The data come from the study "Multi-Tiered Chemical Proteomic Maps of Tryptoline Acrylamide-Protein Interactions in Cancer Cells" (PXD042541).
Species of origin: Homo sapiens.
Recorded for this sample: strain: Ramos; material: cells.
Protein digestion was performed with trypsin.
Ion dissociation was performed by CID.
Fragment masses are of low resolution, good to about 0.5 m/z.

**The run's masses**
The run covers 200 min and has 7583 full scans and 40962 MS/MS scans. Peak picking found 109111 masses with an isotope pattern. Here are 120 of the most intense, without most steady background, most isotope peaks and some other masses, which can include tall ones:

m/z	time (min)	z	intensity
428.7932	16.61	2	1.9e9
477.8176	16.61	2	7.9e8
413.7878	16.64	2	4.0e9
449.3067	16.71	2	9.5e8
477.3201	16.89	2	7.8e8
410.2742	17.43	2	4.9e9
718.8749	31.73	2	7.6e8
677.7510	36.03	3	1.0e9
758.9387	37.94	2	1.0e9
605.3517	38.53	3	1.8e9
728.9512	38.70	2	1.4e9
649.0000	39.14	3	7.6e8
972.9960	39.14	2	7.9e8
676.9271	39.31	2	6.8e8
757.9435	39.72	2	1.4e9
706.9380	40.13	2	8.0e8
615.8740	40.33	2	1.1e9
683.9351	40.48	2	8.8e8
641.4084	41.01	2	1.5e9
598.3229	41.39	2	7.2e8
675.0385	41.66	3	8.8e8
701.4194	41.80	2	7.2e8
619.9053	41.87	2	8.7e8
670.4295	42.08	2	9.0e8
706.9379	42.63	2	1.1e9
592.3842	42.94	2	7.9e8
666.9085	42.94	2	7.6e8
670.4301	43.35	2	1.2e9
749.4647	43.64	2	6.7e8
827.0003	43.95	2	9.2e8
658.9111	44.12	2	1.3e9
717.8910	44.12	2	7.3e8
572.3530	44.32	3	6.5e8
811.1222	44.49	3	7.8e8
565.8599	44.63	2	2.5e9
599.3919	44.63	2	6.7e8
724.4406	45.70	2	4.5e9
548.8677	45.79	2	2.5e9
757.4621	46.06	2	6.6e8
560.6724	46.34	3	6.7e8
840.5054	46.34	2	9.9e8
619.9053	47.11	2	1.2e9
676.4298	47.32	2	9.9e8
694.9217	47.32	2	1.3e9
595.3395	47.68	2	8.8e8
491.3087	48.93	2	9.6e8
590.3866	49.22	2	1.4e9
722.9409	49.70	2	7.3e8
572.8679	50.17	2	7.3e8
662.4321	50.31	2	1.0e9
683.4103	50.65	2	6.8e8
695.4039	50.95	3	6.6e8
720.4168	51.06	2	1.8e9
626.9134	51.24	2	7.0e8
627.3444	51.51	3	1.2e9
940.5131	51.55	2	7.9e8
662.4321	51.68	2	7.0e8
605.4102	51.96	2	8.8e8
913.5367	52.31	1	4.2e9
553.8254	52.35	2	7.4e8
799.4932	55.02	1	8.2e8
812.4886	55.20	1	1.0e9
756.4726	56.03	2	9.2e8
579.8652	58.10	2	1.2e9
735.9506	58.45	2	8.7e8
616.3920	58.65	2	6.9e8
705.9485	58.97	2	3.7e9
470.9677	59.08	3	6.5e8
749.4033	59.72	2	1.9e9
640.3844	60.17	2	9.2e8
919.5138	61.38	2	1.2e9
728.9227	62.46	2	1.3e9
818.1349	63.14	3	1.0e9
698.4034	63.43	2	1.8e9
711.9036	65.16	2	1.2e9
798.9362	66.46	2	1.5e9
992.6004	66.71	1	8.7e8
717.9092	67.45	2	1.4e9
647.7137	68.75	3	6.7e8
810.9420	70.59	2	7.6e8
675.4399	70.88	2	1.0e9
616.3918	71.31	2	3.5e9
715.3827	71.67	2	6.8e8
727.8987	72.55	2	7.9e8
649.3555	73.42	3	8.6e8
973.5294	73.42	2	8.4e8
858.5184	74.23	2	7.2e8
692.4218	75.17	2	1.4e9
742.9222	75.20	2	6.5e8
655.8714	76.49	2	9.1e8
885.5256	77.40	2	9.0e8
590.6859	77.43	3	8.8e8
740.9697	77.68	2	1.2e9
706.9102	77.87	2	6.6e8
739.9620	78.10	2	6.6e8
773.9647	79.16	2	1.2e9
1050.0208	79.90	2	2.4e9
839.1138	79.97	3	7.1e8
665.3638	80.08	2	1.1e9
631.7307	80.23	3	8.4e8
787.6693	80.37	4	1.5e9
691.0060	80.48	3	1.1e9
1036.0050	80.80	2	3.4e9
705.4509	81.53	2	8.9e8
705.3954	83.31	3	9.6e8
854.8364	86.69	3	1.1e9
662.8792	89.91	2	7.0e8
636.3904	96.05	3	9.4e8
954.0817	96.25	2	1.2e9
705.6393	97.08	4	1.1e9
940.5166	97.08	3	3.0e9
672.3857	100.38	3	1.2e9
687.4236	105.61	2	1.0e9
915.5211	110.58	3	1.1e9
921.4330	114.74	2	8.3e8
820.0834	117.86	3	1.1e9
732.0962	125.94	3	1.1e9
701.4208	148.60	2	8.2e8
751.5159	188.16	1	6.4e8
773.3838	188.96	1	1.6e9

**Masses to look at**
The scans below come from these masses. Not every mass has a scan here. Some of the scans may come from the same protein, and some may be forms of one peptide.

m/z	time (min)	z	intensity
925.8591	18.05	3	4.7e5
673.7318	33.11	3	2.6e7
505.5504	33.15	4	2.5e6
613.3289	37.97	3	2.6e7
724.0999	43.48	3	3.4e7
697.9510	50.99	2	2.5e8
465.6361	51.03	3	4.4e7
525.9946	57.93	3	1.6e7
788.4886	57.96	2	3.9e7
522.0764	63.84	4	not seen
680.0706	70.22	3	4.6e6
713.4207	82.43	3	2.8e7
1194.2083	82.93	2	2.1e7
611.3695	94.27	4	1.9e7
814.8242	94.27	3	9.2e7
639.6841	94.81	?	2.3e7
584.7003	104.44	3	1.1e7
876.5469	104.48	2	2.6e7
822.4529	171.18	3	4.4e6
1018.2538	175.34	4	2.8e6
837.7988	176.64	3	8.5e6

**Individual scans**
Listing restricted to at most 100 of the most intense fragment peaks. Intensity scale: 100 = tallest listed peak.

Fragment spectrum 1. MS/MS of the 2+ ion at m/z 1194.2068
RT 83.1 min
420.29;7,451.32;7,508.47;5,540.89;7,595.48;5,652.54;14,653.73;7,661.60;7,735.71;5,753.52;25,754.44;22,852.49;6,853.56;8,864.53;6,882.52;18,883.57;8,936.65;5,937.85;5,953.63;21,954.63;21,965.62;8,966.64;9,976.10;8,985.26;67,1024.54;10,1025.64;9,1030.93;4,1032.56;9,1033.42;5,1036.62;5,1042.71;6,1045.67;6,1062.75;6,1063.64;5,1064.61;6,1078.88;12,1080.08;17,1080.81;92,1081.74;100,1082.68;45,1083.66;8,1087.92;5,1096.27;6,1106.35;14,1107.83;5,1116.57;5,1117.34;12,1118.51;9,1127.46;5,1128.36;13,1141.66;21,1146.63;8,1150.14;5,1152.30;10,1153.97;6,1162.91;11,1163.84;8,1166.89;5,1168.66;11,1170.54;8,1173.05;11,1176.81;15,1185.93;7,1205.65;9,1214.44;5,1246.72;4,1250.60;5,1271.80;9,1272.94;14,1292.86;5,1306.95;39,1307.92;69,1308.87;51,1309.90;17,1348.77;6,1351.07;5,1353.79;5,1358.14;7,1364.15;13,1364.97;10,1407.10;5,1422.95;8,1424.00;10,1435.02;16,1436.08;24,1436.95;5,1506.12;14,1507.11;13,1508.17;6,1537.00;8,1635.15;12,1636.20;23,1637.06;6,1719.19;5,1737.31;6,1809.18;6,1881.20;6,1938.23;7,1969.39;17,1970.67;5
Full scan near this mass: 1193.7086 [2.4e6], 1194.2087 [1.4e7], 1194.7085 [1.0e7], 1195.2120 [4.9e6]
First choice: (+304.21)-DK(+304.21)LDILGAAETGSGK(+304.21) 99%
Assignments: b1 = 420.29; y1 = 451.32; y2 = 508.47; y3 = 595.48; y4 = 652.54; y4 isotope = 653.73; y5 = 753.52; y6-H2O = 864.53; y6 = 882.52; y6 isotope = 883.57; y7-NH3 = 936.65; a3 = 937.85; y7 = 953.63; b3 = 965.62; y8 = 1024.54; b4-H2O = 1062.75; y9-NH3 = 1064.61; b4 = 1080.81; y9 = 1081.74; y9 isotope = 1082.68; b5-NH3 or y10-H2O = 1176.81; b6 = 1306.95; y11 = 1307.92; y11 isotope = 1308.87; a8 = 1407.10; y12 = 1422.95; b8 = 1435.02; b9 = 1506.12; b9 isotope = 1507.11; b10 = 1635.15; b11-NH3 = 1719.19

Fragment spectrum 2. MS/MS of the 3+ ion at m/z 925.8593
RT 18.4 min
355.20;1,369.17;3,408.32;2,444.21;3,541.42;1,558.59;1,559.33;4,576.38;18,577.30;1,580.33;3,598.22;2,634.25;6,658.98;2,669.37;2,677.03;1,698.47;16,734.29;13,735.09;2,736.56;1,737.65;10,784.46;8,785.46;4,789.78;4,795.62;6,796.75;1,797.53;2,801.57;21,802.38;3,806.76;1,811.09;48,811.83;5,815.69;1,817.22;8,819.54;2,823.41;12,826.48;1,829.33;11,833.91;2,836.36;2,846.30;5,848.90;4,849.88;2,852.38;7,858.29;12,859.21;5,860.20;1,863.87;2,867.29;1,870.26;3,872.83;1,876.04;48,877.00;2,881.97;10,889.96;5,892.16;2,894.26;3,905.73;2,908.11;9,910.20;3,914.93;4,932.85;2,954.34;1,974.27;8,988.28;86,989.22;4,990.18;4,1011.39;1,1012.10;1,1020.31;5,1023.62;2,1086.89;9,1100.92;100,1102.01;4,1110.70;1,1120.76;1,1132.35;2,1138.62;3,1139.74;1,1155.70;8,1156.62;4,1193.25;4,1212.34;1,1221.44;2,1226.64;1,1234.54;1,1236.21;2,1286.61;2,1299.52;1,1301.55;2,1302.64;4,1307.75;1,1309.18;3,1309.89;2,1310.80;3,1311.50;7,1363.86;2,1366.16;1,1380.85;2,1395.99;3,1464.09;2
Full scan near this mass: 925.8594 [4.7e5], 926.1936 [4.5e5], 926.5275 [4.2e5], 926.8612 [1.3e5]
First choice: (+304.21)-K(+304.21)PK(+304.21)EPQPEQPQPSTSAN 99%
Assignments: y6-NH3 = 559.33; y6 = 576.38; y6 isotope = 577.30; b3++ = 634.25; b4++ = 698.47; b11+++ = 734.29; b1 = 737.65; y8 = 801.57; y8 isotope = 802.38; b6++ = 811.09; b14-H2O+++ = 823.41; b14+++ = 829.33; b15+++ = 858.29; b16-H2O+++ = 876.04; b16+++ = 881.97; b9++ = 988.28; y16++ = 1020.31; b11++ = 1100.92; y11 = 1155.70; y11 isotope = 1156.62; y13 = 1380.85; b4 = 1395.99

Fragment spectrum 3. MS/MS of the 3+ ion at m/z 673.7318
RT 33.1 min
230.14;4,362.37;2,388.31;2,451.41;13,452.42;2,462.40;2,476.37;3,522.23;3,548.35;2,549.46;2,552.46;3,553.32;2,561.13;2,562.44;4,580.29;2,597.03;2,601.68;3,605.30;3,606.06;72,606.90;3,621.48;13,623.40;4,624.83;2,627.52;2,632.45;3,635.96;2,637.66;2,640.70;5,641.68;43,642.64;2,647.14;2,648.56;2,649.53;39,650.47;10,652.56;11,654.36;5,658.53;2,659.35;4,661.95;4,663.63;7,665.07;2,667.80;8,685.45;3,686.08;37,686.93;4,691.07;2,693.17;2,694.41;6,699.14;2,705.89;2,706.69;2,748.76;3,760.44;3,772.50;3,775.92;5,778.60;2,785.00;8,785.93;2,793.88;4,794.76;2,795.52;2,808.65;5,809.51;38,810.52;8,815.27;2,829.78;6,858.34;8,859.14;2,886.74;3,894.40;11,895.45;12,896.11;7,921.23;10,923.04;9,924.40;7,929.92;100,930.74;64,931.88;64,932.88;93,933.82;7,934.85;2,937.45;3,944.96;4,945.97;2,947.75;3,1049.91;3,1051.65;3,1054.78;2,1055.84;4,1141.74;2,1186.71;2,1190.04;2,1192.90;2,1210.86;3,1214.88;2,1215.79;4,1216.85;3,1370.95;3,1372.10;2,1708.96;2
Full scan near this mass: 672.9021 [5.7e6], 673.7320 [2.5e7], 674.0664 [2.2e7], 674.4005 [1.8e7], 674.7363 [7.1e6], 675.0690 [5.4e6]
First choice: (+304.21)-GNFADK(+304.21)EPTK(+304.21) 99%
Assignments: y1 = 451.41; y1 isotope = 452.42; b2 = 476.37; y2 = 552.46; y5++ = 606.06; b6++ = 621.48; b3 = 623.40; y3-NH3 = 632.45; y3 = 649.53; y3 isotope = 650.47; y6++ = 663.63; b7++ = 686.08; b4 = 694.41; y7++ = 699.14; y4-H2O = 760.44; y8++ = 772.50; y4 = 778.60; b9++ = 785.00; b5 = 809.51; b5 isotope = 810.52; y9++ = 829.78; y5 = 1210.86; b7 = 1370.95; b7 isotope = 1372.10

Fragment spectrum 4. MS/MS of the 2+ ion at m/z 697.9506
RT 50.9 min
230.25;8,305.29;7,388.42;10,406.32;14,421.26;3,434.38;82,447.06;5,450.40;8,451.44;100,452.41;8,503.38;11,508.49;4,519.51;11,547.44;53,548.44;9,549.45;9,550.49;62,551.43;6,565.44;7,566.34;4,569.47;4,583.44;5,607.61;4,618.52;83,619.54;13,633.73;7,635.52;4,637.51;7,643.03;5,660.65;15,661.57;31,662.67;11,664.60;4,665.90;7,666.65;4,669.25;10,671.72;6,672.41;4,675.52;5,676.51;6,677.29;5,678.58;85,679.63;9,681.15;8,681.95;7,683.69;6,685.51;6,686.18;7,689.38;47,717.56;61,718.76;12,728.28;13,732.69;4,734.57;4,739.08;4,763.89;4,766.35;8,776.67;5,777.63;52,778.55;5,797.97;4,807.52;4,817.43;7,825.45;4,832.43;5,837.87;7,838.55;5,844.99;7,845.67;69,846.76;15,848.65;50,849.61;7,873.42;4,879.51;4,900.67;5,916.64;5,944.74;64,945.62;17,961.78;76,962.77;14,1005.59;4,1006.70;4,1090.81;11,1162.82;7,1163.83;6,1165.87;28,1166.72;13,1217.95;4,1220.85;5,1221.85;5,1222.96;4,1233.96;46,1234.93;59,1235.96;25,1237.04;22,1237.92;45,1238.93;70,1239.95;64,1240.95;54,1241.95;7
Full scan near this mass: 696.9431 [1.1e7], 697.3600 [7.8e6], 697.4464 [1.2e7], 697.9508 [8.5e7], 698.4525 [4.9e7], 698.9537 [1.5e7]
First choice: (+304.21)-ELAVQVK(+304.21) 99%
Assignments: a1 = 406.32; b1 = 434.38; y1 = 451.44; y1 isotope = 452.41; a2 = 519.51; b2 = 547.44; b2 isotope = 548.44; y2 = 550.49; y2 isotope = 551.43; b3 = 618.52; b3 isotope = 619.54; y3-H2O = 660.65; y3-NH3 = 661.57; y3-NH3 isotope = 662.67; y3 = 678.58; y3 isotope = 679.63; p-H2O++ = 689.38; b4 = 717.56; b4 isotope = 718.76; y4 = 777.63; y4 isotope = 778.55; b5 = 845.67; b5 isotope = 846.76; y5 = 848.65; y5 isotope = 849.61; b6 = 944.74; b6 isotope = 945.62; y6 = 961.78; y6 isotope = 962.77

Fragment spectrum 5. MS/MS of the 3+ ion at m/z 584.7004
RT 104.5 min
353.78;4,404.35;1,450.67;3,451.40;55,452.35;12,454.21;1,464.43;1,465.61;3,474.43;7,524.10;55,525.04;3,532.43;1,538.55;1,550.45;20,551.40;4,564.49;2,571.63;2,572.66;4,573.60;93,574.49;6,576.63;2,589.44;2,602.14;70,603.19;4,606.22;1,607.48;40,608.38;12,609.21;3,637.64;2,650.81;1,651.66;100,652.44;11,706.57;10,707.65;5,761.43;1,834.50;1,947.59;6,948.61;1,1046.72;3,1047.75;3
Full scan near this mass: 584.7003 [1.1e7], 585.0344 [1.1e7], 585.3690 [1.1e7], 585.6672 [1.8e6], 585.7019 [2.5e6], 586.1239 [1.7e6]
First choice: (+304.21)-VIDDSLVVGVK(+304.21) 99%
Assignments: y4++ = 353.78; b1 = 404.35; y1 = 451.40; y1 isotope = 452.35; b6++ = 474.43; b7++ = 524.10; y2 = 550.45; y2 isotope = 551.40; b8-H2O++ = 564.49; b8++ = 573.60; b9++ = 602.14; y3 = 607.48; y3 isotope = 608.38; b10++ = 651.66; y4 = 706.57; y4 isotope = 707.65; b5 = 834.50; b6 = 947.59; b6 isotope = 948.61; b7 = 1046.72

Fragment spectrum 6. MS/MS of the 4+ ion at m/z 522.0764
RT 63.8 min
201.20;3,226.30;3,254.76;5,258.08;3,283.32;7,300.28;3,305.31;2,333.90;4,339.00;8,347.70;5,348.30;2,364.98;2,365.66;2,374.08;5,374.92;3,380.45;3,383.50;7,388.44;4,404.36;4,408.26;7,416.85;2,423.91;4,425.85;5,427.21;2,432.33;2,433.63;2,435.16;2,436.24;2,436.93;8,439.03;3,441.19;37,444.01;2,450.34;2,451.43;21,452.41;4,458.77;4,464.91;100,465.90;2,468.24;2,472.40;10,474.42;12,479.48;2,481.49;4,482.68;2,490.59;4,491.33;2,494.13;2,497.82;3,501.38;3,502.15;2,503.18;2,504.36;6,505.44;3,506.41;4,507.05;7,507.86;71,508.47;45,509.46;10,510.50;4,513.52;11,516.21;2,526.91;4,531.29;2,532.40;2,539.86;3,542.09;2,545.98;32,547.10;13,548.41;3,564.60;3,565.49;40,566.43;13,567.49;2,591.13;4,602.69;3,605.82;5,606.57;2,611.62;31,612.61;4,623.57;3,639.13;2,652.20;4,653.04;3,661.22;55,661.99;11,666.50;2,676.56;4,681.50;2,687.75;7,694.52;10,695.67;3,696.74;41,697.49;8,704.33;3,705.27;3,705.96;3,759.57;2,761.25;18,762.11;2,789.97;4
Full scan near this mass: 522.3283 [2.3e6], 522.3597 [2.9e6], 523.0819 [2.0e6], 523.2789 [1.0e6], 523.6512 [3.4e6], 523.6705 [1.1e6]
First choice: (+304.21)-LK(+304.21)ELEVAEGGK(+304.21) 99%
Assignments: y1 = 451.43; y1 isotope = 452.41; y2 = 508.47; y2 isotope = 509.46; y3 = 565.49; y3 isotope = 566.43; b5++ = 611.62; b6++ = 661.22; y4 = 694.52; y4 isotope = 695.67; b7++ = 696.74; b8++ = 761.25

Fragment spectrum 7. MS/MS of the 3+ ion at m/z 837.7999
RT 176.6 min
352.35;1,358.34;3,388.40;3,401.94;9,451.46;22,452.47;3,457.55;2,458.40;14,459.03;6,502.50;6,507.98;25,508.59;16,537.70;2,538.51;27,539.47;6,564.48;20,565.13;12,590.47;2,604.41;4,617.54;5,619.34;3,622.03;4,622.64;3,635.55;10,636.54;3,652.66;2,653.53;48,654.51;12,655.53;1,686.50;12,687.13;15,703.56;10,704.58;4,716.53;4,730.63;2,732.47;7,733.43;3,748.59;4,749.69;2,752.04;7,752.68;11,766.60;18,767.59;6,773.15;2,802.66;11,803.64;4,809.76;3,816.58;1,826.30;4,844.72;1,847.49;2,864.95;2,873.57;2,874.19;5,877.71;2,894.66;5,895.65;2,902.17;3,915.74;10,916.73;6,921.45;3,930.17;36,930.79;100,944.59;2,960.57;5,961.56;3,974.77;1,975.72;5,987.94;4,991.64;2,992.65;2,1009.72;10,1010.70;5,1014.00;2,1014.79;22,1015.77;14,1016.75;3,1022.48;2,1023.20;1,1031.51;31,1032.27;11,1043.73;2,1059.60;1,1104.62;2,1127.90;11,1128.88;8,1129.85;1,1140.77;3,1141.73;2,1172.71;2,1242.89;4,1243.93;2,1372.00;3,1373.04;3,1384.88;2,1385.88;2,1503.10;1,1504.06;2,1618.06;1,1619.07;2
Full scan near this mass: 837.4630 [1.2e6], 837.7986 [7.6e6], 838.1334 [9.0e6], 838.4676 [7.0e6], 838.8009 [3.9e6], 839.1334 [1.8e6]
First choice: (+304.21)-GPMIVLVLDEMDQLDSK(+304.21) 99%
Assignments: b5++ = 401.94; y1 = 451.46; y1 isotope = 452.47; b6++ = 458.40; b7++ = 507.98; y2 = 538.51; y2 isotope = 539.47; b8++ = 564.48; b3 = 590.47; b9++ = 622.03; y8++ or y3-H2O = 635.55; y3 = 653.53; y3 isotope = 654.51; b10++ = 686.50; b4 = 703.56; b4 isotope = 704.58; y4-H2O = 748.59; b11++ = 752.04; y4 = 766.60; y4 isotope = 767.59; b5 = 802.66; b5 isotope = 803.64; b12++ = 809.76; b13++ = 873.57; y5 = 894.66; y5 isotope = 895.65; b6 = 915.74; b6 isotope = 916.73; b14++ = 930.17; y6-NH3 = 992.65; y6 = 1009.72; y6 isotope = 1010.70; b7 = 1014.79; b7 isotope = 1015.77; b16++ = 1031.51; b8 = 1127.90; b8 isotope = 1128.88; y7 = 1140.77; y7 isotope = 1141.73; b9 = 1242.89; b9 isotope = 1243.93; b10 = 1372.00; y9 = 1384.88; y9 isotope = 1385.88

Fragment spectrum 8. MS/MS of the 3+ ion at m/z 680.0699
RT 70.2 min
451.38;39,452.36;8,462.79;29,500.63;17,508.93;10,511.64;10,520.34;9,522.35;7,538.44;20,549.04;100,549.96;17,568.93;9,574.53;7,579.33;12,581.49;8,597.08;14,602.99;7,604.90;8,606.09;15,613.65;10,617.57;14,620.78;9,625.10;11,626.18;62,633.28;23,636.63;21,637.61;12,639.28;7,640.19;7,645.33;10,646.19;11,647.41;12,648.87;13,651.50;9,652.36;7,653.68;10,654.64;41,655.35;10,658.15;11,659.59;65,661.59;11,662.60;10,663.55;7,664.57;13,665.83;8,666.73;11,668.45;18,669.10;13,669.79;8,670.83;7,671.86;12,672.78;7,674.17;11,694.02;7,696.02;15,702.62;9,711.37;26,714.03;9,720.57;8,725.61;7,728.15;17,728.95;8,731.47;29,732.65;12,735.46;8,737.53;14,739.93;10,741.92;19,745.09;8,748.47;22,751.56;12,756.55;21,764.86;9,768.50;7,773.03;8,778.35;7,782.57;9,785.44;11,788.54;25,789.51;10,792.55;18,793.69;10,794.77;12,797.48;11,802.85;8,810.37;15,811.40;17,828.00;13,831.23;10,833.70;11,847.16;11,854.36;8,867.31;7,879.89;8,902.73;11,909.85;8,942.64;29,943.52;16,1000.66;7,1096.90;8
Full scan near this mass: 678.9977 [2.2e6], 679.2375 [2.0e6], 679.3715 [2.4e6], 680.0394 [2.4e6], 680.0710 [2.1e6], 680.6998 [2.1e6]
First choice: (+304.21)-TPEVGPGPPPGPLSK(+304.21) 99%
Assignments: y1 = 451.38; y1 isotope = 452.36; y7++ = 500.63; b8++ or y2-H2O = 520.34; y2 = 538.44; y8++ = 549.04; y10++ = 626.18; y3 = 651.50; y11++ = 654.64; b4 = 731.47; b4 isotope = 732.65; y4 = 748.47; y13++ = 768.50; b5 = 788.54; b5 isotope = 789.51; b7 = 942.64; b7 isotope = 943.52

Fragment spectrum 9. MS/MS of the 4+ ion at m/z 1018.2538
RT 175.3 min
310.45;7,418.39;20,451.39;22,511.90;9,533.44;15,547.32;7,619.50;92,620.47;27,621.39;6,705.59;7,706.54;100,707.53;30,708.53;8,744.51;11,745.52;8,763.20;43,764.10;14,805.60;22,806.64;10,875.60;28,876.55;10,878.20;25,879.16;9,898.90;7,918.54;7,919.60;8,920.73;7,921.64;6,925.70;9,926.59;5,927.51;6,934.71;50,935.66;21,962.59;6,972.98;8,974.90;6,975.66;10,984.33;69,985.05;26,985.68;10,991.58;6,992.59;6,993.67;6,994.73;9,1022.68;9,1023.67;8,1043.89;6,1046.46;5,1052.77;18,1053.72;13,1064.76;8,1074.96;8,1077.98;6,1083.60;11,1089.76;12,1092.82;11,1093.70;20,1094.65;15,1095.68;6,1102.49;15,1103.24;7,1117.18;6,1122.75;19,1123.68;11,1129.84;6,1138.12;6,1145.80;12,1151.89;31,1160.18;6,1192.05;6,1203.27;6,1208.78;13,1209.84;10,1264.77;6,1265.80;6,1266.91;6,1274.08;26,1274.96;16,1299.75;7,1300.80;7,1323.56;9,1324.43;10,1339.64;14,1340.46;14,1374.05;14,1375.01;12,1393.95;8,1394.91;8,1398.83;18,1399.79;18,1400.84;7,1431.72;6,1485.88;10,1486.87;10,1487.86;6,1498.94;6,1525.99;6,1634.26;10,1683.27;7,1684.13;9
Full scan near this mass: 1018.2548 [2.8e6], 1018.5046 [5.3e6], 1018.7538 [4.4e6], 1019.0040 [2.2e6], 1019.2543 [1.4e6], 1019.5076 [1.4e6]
First choice: (+304.21)-IDPNMFADGQMDDLVC(+57.02)FEELTDYQLVSPAK(+304.21) 99%
Assignments: y3++ = 310.45; b1 = 418.39; y1 = 451.39; b6++ = 511.90; b2 = 533.44; y3 = 619.50; y3 isotope = 620.47; y4 = 706.54; y4 isotope = 707.53; b4 = 744.51; b11++ = 763.20; y5 = 805.60; y5 isotope = 806.64; b5 = 875.60; b5 isotope = 876.55; y6 = 918.54; b14++ = 934.71; b15++ = 984.33; b6 = 1022.68; y15++ = 1052.77; b7 = 1093.70; b7 isotope = 1094.65; y16++ = 1102.49; b8 = 1208.78; y8 = 1209.84; y19-H2O++ = 1264.77; y19++ = 1274.08; y20++ = 1339.64; b21++ = 1374.05

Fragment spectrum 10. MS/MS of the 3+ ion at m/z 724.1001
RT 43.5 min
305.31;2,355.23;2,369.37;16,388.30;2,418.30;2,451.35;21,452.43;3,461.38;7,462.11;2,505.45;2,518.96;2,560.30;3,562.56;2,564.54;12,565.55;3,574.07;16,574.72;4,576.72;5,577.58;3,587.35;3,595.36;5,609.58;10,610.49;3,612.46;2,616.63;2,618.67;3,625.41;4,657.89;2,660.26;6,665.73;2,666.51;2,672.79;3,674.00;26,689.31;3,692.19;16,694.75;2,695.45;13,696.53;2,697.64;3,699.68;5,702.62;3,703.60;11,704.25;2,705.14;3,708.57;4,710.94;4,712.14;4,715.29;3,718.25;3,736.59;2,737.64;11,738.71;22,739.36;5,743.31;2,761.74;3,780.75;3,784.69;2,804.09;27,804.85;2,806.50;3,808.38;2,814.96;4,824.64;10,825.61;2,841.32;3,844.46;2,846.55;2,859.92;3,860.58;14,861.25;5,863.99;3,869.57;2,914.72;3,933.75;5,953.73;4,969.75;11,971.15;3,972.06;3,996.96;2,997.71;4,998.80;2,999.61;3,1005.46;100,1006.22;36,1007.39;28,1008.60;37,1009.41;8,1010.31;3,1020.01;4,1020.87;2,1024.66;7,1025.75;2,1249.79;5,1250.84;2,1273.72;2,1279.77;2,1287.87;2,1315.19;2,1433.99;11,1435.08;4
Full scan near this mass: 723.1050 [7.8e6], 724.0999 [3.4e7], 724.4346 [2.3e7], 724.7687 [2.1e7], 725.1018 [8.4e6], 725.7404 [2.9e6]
First choice: (+304.21)-K(+304.21)PSPQAEEMLK(+304.21) 99%
Assignments: b1++ = 369.37; y1 = 451.35; y1 isotope = 452.43; b3++ = 461.38; y2 = 564.54; y2 isotope = 565.55; b5++ = 574.07; b6++ = 609.58; y8++ = 625.41; b7++ = 674.00; y3 = 695.45; y3 isotope = 696.53; b1 = 737.64; b8++ = 738.71; b9++ = 804.09; y4 = 824.64; y4 isotope = 825.61; b10++ = 860.58; y5 = 953.73; y6 = 1024.66; y6 isotope = 1025.75; y8 = 1249.79; y8 isotope = 1250.84; y10 = 1433.99; y10 isotope = 1435.08

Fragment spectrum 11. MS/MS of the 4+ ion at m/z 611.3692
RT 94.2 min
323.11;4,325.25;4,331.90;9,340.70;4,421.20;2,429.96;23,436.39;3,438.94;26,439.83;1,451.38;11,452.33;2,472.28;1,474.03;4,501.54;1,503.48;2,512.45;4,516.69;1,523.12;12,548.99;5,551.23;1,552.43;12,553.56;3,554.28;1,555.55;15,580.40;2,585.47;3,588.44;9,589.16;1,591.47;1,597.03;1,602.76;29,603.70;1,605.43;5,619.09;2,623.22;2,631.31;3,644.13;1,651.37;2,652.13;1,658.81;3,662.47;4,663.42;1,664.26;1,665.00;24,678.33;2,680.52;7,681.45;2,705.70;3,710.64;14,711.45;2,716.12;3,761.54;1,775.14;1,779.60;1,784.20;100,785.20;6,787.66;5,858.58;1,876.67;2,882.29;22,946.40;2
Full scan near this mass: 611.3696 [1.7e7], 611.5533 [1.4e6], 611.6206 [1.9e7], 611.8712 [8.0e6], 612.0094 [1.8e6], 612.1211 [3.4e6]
First choice: (+304.21)-K(+304.21)DEDIPLFPVQTK(+304.21) 99%
Assignments: y5++ = 438.94; y1 = 451.38; y1 isotope = 452.33; y6++ = 512.45; b4++ = 548.99; y2 = 552.43; y2 isotope = 553.56; b5++ = 605.43; y3-H2O = 662.47; y3-H2O isotope = 663.42; y9-H2O++ = 665.00; y3 = 680.52; y3 isotope = 681.45; b7++ = 710.64; b8++ = 784.20; b10++ = 882.29

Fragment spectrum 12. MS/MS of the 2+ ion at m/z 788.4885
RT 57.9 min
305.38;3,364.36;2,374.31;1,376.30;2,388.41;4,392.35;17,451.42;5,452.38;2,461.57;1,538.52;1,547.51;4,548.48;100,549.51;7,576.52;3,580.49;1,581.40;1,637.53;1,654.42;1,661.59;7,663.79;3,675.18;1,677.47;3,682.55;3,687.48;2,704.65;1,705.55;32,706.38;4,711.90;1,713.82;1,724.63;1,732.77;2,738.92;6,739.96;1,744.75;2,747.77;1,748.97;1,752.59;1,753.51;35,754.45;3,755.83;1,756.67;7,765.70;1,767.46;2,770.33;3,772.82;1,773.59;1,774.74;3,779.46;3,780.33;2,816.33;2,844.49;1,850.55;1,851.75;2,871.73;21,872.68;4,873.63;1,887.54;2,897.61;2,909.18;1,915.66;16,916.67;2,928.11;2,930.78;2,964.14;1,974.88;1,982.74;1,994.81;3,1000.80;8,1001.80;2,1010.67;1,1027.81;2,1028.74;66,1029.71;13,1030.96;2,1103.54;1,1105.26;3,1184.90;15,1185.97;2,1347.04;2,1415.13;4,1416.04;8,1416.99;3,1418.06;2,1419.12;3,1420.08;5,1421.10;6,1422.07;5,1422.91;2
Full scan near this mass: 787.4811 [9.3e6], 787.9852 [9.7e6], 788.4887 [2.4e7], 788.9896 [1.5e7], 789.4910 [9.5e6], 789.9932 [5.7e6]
First choice: (+304.21)-SPSEPLIPK(+304.21) 99%
Assignments: b1 = 392.35; y1 = 451.42; y1 isotope = 452.38; y2 or a3 = 548.48; b3 = 576.52; y3 = 661.59; a4 = 677.47; b4 = 705.55; b4 isotope = 706.38; y4-H2O = 756.67; y4 = 774.74; y5 = 871.73; y5 isotope = 872.68; b6 = 915.66; b6 isotope = 916.67; y6 = 1000.80; y6 isotope = 1001.80; b7 = 1028.74; b7 isotope = 1029.71; y8 = 1184.90; y8 isotope = 1185.97

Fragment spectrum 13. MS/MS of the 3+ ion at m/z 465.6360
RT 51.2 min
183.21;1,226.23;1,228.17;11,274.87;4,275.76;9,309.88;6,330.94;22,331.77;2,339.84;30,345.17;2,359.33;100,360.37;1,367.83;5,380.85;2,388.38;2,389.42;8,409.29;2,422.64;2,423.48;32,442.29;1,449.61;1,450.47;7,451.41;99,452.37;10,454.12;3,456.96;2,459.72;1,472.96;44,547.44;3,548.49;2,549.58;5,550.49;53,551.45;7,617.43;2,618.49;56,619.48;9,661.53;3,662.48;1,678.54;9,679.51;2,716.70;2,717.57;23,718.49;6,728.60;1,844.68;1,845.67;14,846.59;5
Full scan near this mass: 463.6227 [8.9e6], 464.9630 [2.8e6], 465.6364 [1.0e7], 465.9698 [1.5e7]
The same neutral mass as scan 4, in a different charge state and at about the same time. The peaks in common include scan 4's b2, b3, b4, b5, y1, y2 and y3.
First choice: (+304.21)-ELAVQVK(+304.21) 99%
Assignments: y2++ = 275.76; y3++ = 339.84; b4++ = 359.33; y4++ = 389.42; b5++ = 423.48; y1 = 451.41; y1 isotope = 452.37; b6++ = 472.96; b2 = 547.44; y2 = 550.49; y2 isotope = 551.45; b3 = 618.49; b3 isotope = 619.48; y3-NH3 = 661.53; y3-NH3 isotope = 662.48; y3 = 678.54; y3 isotope = 679.51; b4 = 717.57; b4 isotope = 718.49; b5 = 845.67; b5 isotope = 846.59

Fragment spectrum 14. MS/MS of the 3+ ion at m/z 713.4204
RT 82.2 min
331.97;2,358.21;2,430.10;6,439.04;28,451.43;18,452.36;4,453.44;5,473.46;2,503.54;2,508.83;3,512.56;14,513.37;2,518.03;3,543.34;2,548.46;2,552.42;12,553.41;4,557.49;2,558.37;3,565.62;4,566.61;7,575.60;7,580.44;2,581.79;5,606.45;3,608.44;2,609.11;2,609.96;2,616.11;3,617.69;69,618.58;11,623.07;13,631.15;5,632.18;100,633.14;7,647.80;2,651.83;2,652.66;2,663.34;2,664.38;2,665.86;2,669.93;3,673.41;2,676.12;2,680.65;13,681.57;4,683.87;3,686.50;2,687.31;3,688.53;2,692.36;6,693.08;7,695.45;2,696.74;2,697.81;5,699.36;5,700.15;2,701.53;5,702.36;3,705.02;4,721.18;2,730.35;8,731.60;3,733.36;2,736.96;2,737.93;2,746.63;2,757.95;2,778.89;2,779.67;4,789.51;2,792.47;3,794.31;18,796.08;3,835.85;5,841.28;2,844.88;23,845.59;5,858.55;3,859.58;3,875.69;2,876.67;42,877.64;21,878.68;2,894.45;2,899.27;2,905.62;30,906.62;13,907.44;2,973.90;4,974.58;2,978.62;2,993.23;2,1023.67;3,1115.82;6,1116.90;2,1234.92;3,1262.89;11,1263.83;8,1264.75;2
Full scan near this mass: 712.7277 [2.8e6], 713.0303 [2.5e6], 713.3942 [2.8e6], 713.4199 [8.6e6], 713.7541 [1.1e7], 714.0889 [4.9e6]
Relative to scan 11, this peptide measures about 304.21 Da lighter. Shared peaks include that scan's y1, y2, y5++ and y6++. Shifted by that mass, divided by the ion's charge: scan 11's b8++ to 632.18, b10++ to 730.35.
First choice: K(+304.21)DEDIPLFPVQTK(+304.21) 95%
Assignments: y5++ = 439.04; y1 = 451.43; y1 isotope = 452.36; y6++ = 512.56; y2 = 552.42; y2 isotope = 553.41; y8++ = 617.69; b8-H2O++ = 623.07; b8++ = 632.18; y3 or b9++ = 680.65; b10++ = 730.35; y4 = 779.67; b4 = 792.47; b11++ = 794.31; y11++ = 796.08; b12++ or y12-H2O++ = 844.88; y5 = 876.67; y5 isotope = 877.64; b5 = 905.62; b5 isotope = 906.62; y6 = 1023.67; b7 = 1115.82; b7 isotope = 1116.90; b8 = 1262.89; b8 isotope = 1263.83

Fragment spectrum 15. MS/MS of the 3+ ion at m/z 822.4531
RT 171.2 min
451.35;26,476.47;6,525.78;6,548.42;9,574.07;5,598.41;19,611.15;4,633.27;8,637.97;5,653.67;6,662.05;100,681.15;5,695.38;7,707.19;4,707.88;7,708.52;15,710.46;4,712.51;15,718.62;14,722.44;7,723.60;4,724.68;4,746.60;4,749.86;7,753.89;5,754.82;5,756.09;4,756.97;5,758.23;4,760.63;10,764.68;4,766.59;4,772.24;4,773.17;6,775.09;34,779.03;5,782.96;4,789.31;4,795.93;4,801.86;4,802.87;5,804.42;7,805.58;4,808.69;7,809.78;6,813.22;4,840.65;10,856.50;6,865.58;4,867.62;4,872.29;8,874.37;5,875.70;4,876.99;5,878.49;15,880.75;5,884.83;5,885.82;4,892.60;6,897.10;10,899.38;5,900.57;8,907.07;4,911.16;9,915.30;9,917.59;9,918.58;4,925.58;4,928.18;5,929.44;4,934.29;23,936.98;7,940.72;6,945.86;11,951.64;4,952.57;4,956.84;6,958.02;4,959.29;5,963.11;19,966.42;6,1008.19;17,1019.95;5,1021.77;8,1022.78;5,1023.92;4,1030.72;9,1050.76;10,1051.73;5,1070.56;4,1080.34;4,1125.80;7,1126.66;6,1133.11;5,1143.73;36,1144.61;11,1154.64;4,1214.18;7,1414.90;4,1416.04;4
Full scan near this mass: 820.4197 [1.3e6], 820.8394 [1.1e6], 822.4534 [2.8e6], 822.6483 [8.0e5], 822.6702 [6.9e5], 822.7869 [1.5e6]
First choice: ATNEGLSLMLIGPEDVINFK(+304.21) 99%
Assignments: y1 = 451.35; y2 = 598.41; y9++ = 662.05; y3 = 712.51; y10++ = 718.62; y11++ = 775.09; y12++ = 840.65; y13++ = 897.10; b9-NH3 = 900.57; b9 = 917.59; b9 isotope = 918.58; b19++ = 1008.19; y6-H2O = 1021.77; y6-H2O isotope = 1022.78; b10 = 1030.72; b11 = 1143.73; b11 isotope = 1144.61

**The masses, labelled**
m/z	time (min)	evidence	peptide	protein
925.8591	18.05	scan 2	(+304.21)-K(+304.21)PK(+304.21)EPQPEQPQPSTSAN	DDX24
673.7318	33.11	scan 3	(+304.21)-GNFADK(+304.21)EPTK(+304.21)	FANCB
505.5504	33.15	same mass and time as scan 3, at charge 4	(+304.21)-GNFADK(+304.21)EPTK(+304.21)	FANCB
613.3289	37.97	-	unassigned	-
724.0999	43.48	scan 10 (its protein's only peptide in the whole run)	(+304.21)-K(+304.21)PSPQAEEMLK(+304.21)	MAD2L1BP (rests on one peptide)
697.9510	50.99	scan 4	(+304.21)-ELAVQVK(+304.21)	DDX24
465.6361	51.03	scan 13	(+304.21)-ELAVQVK(+304.21)	DDX24
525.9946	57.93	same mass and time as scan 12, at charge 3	(+304.21)-SPSEPLIPK(+304.21)	CDC6
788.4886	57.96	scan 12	(+304.21)-SPSEPLIPK(+304.21)	CDC6
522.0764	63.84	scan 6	(+304.21)-LK(+304.21)ELEVAEGGK(+304.21)	CDC37
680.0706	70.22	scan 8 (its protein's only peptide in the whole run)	(+304.21)-TPEVGPGPPPGPLSK(+304.21)	KDM6B (rests on one peptide)
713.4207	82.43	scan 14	K(+304.21)DEDIPLFPVQTK(+304.21)	DDX24
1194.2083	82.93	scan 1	(+304.21)-DK(+304.21)LDILGAAETGSGK(+304.21)	DDX24
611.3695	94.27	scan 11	(+304.21)-K(+304.21)DEDIPLFPVQTK(+304.21)	DDX24
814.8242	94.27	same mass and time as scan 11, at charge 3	(+304.21)-K(+304.21)DEDIPLFPVQTK(+304.21)	DDX24
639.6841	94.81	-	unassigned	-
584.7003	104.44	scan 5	(+304.21)-VIDDSLVVGVK(+304.21)	FANCB
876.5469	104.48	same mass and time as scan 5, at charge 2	(+304.21)-VIDDSLVVGVK(+304.21)	FANCB
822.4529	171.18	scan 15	ATNEGLSLMLIGPEDVINFK(+304.21)	DDX24
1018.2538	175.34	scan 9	(+304.21)-IDPNMFADGQMDDLVC(+57.02)FEELTDYQLVSPAK(+304.21)	DDX24
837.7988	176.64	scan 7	(+304.21)-GPMIVLVLDEMDQLDSK(+304.21)	CDC6

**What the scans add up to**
- Scans 1, 2, 4, 9, 11, 13, 14 and 15: 6 peptides of ATP-dependent RNA helicase DDX24 (DDX24, Q9GZR7). These scans cover residues 34-63, 229-243, 398-404, 681-700, 708-720 and 843-859 of its 859 residues.
- Scans 3 and 5: 2 peptides of Fanconi anemia group B protein (FANCB, Q8NB91). These scans cover residues 30-39 and 482-492 of its 859 residues.
- Scans 7 and 12: 2 peptides of Cell division control protein 6 homolog (CDC6, Q99741). These scans cover residues 276-292 and 419-427 of its 560 residues.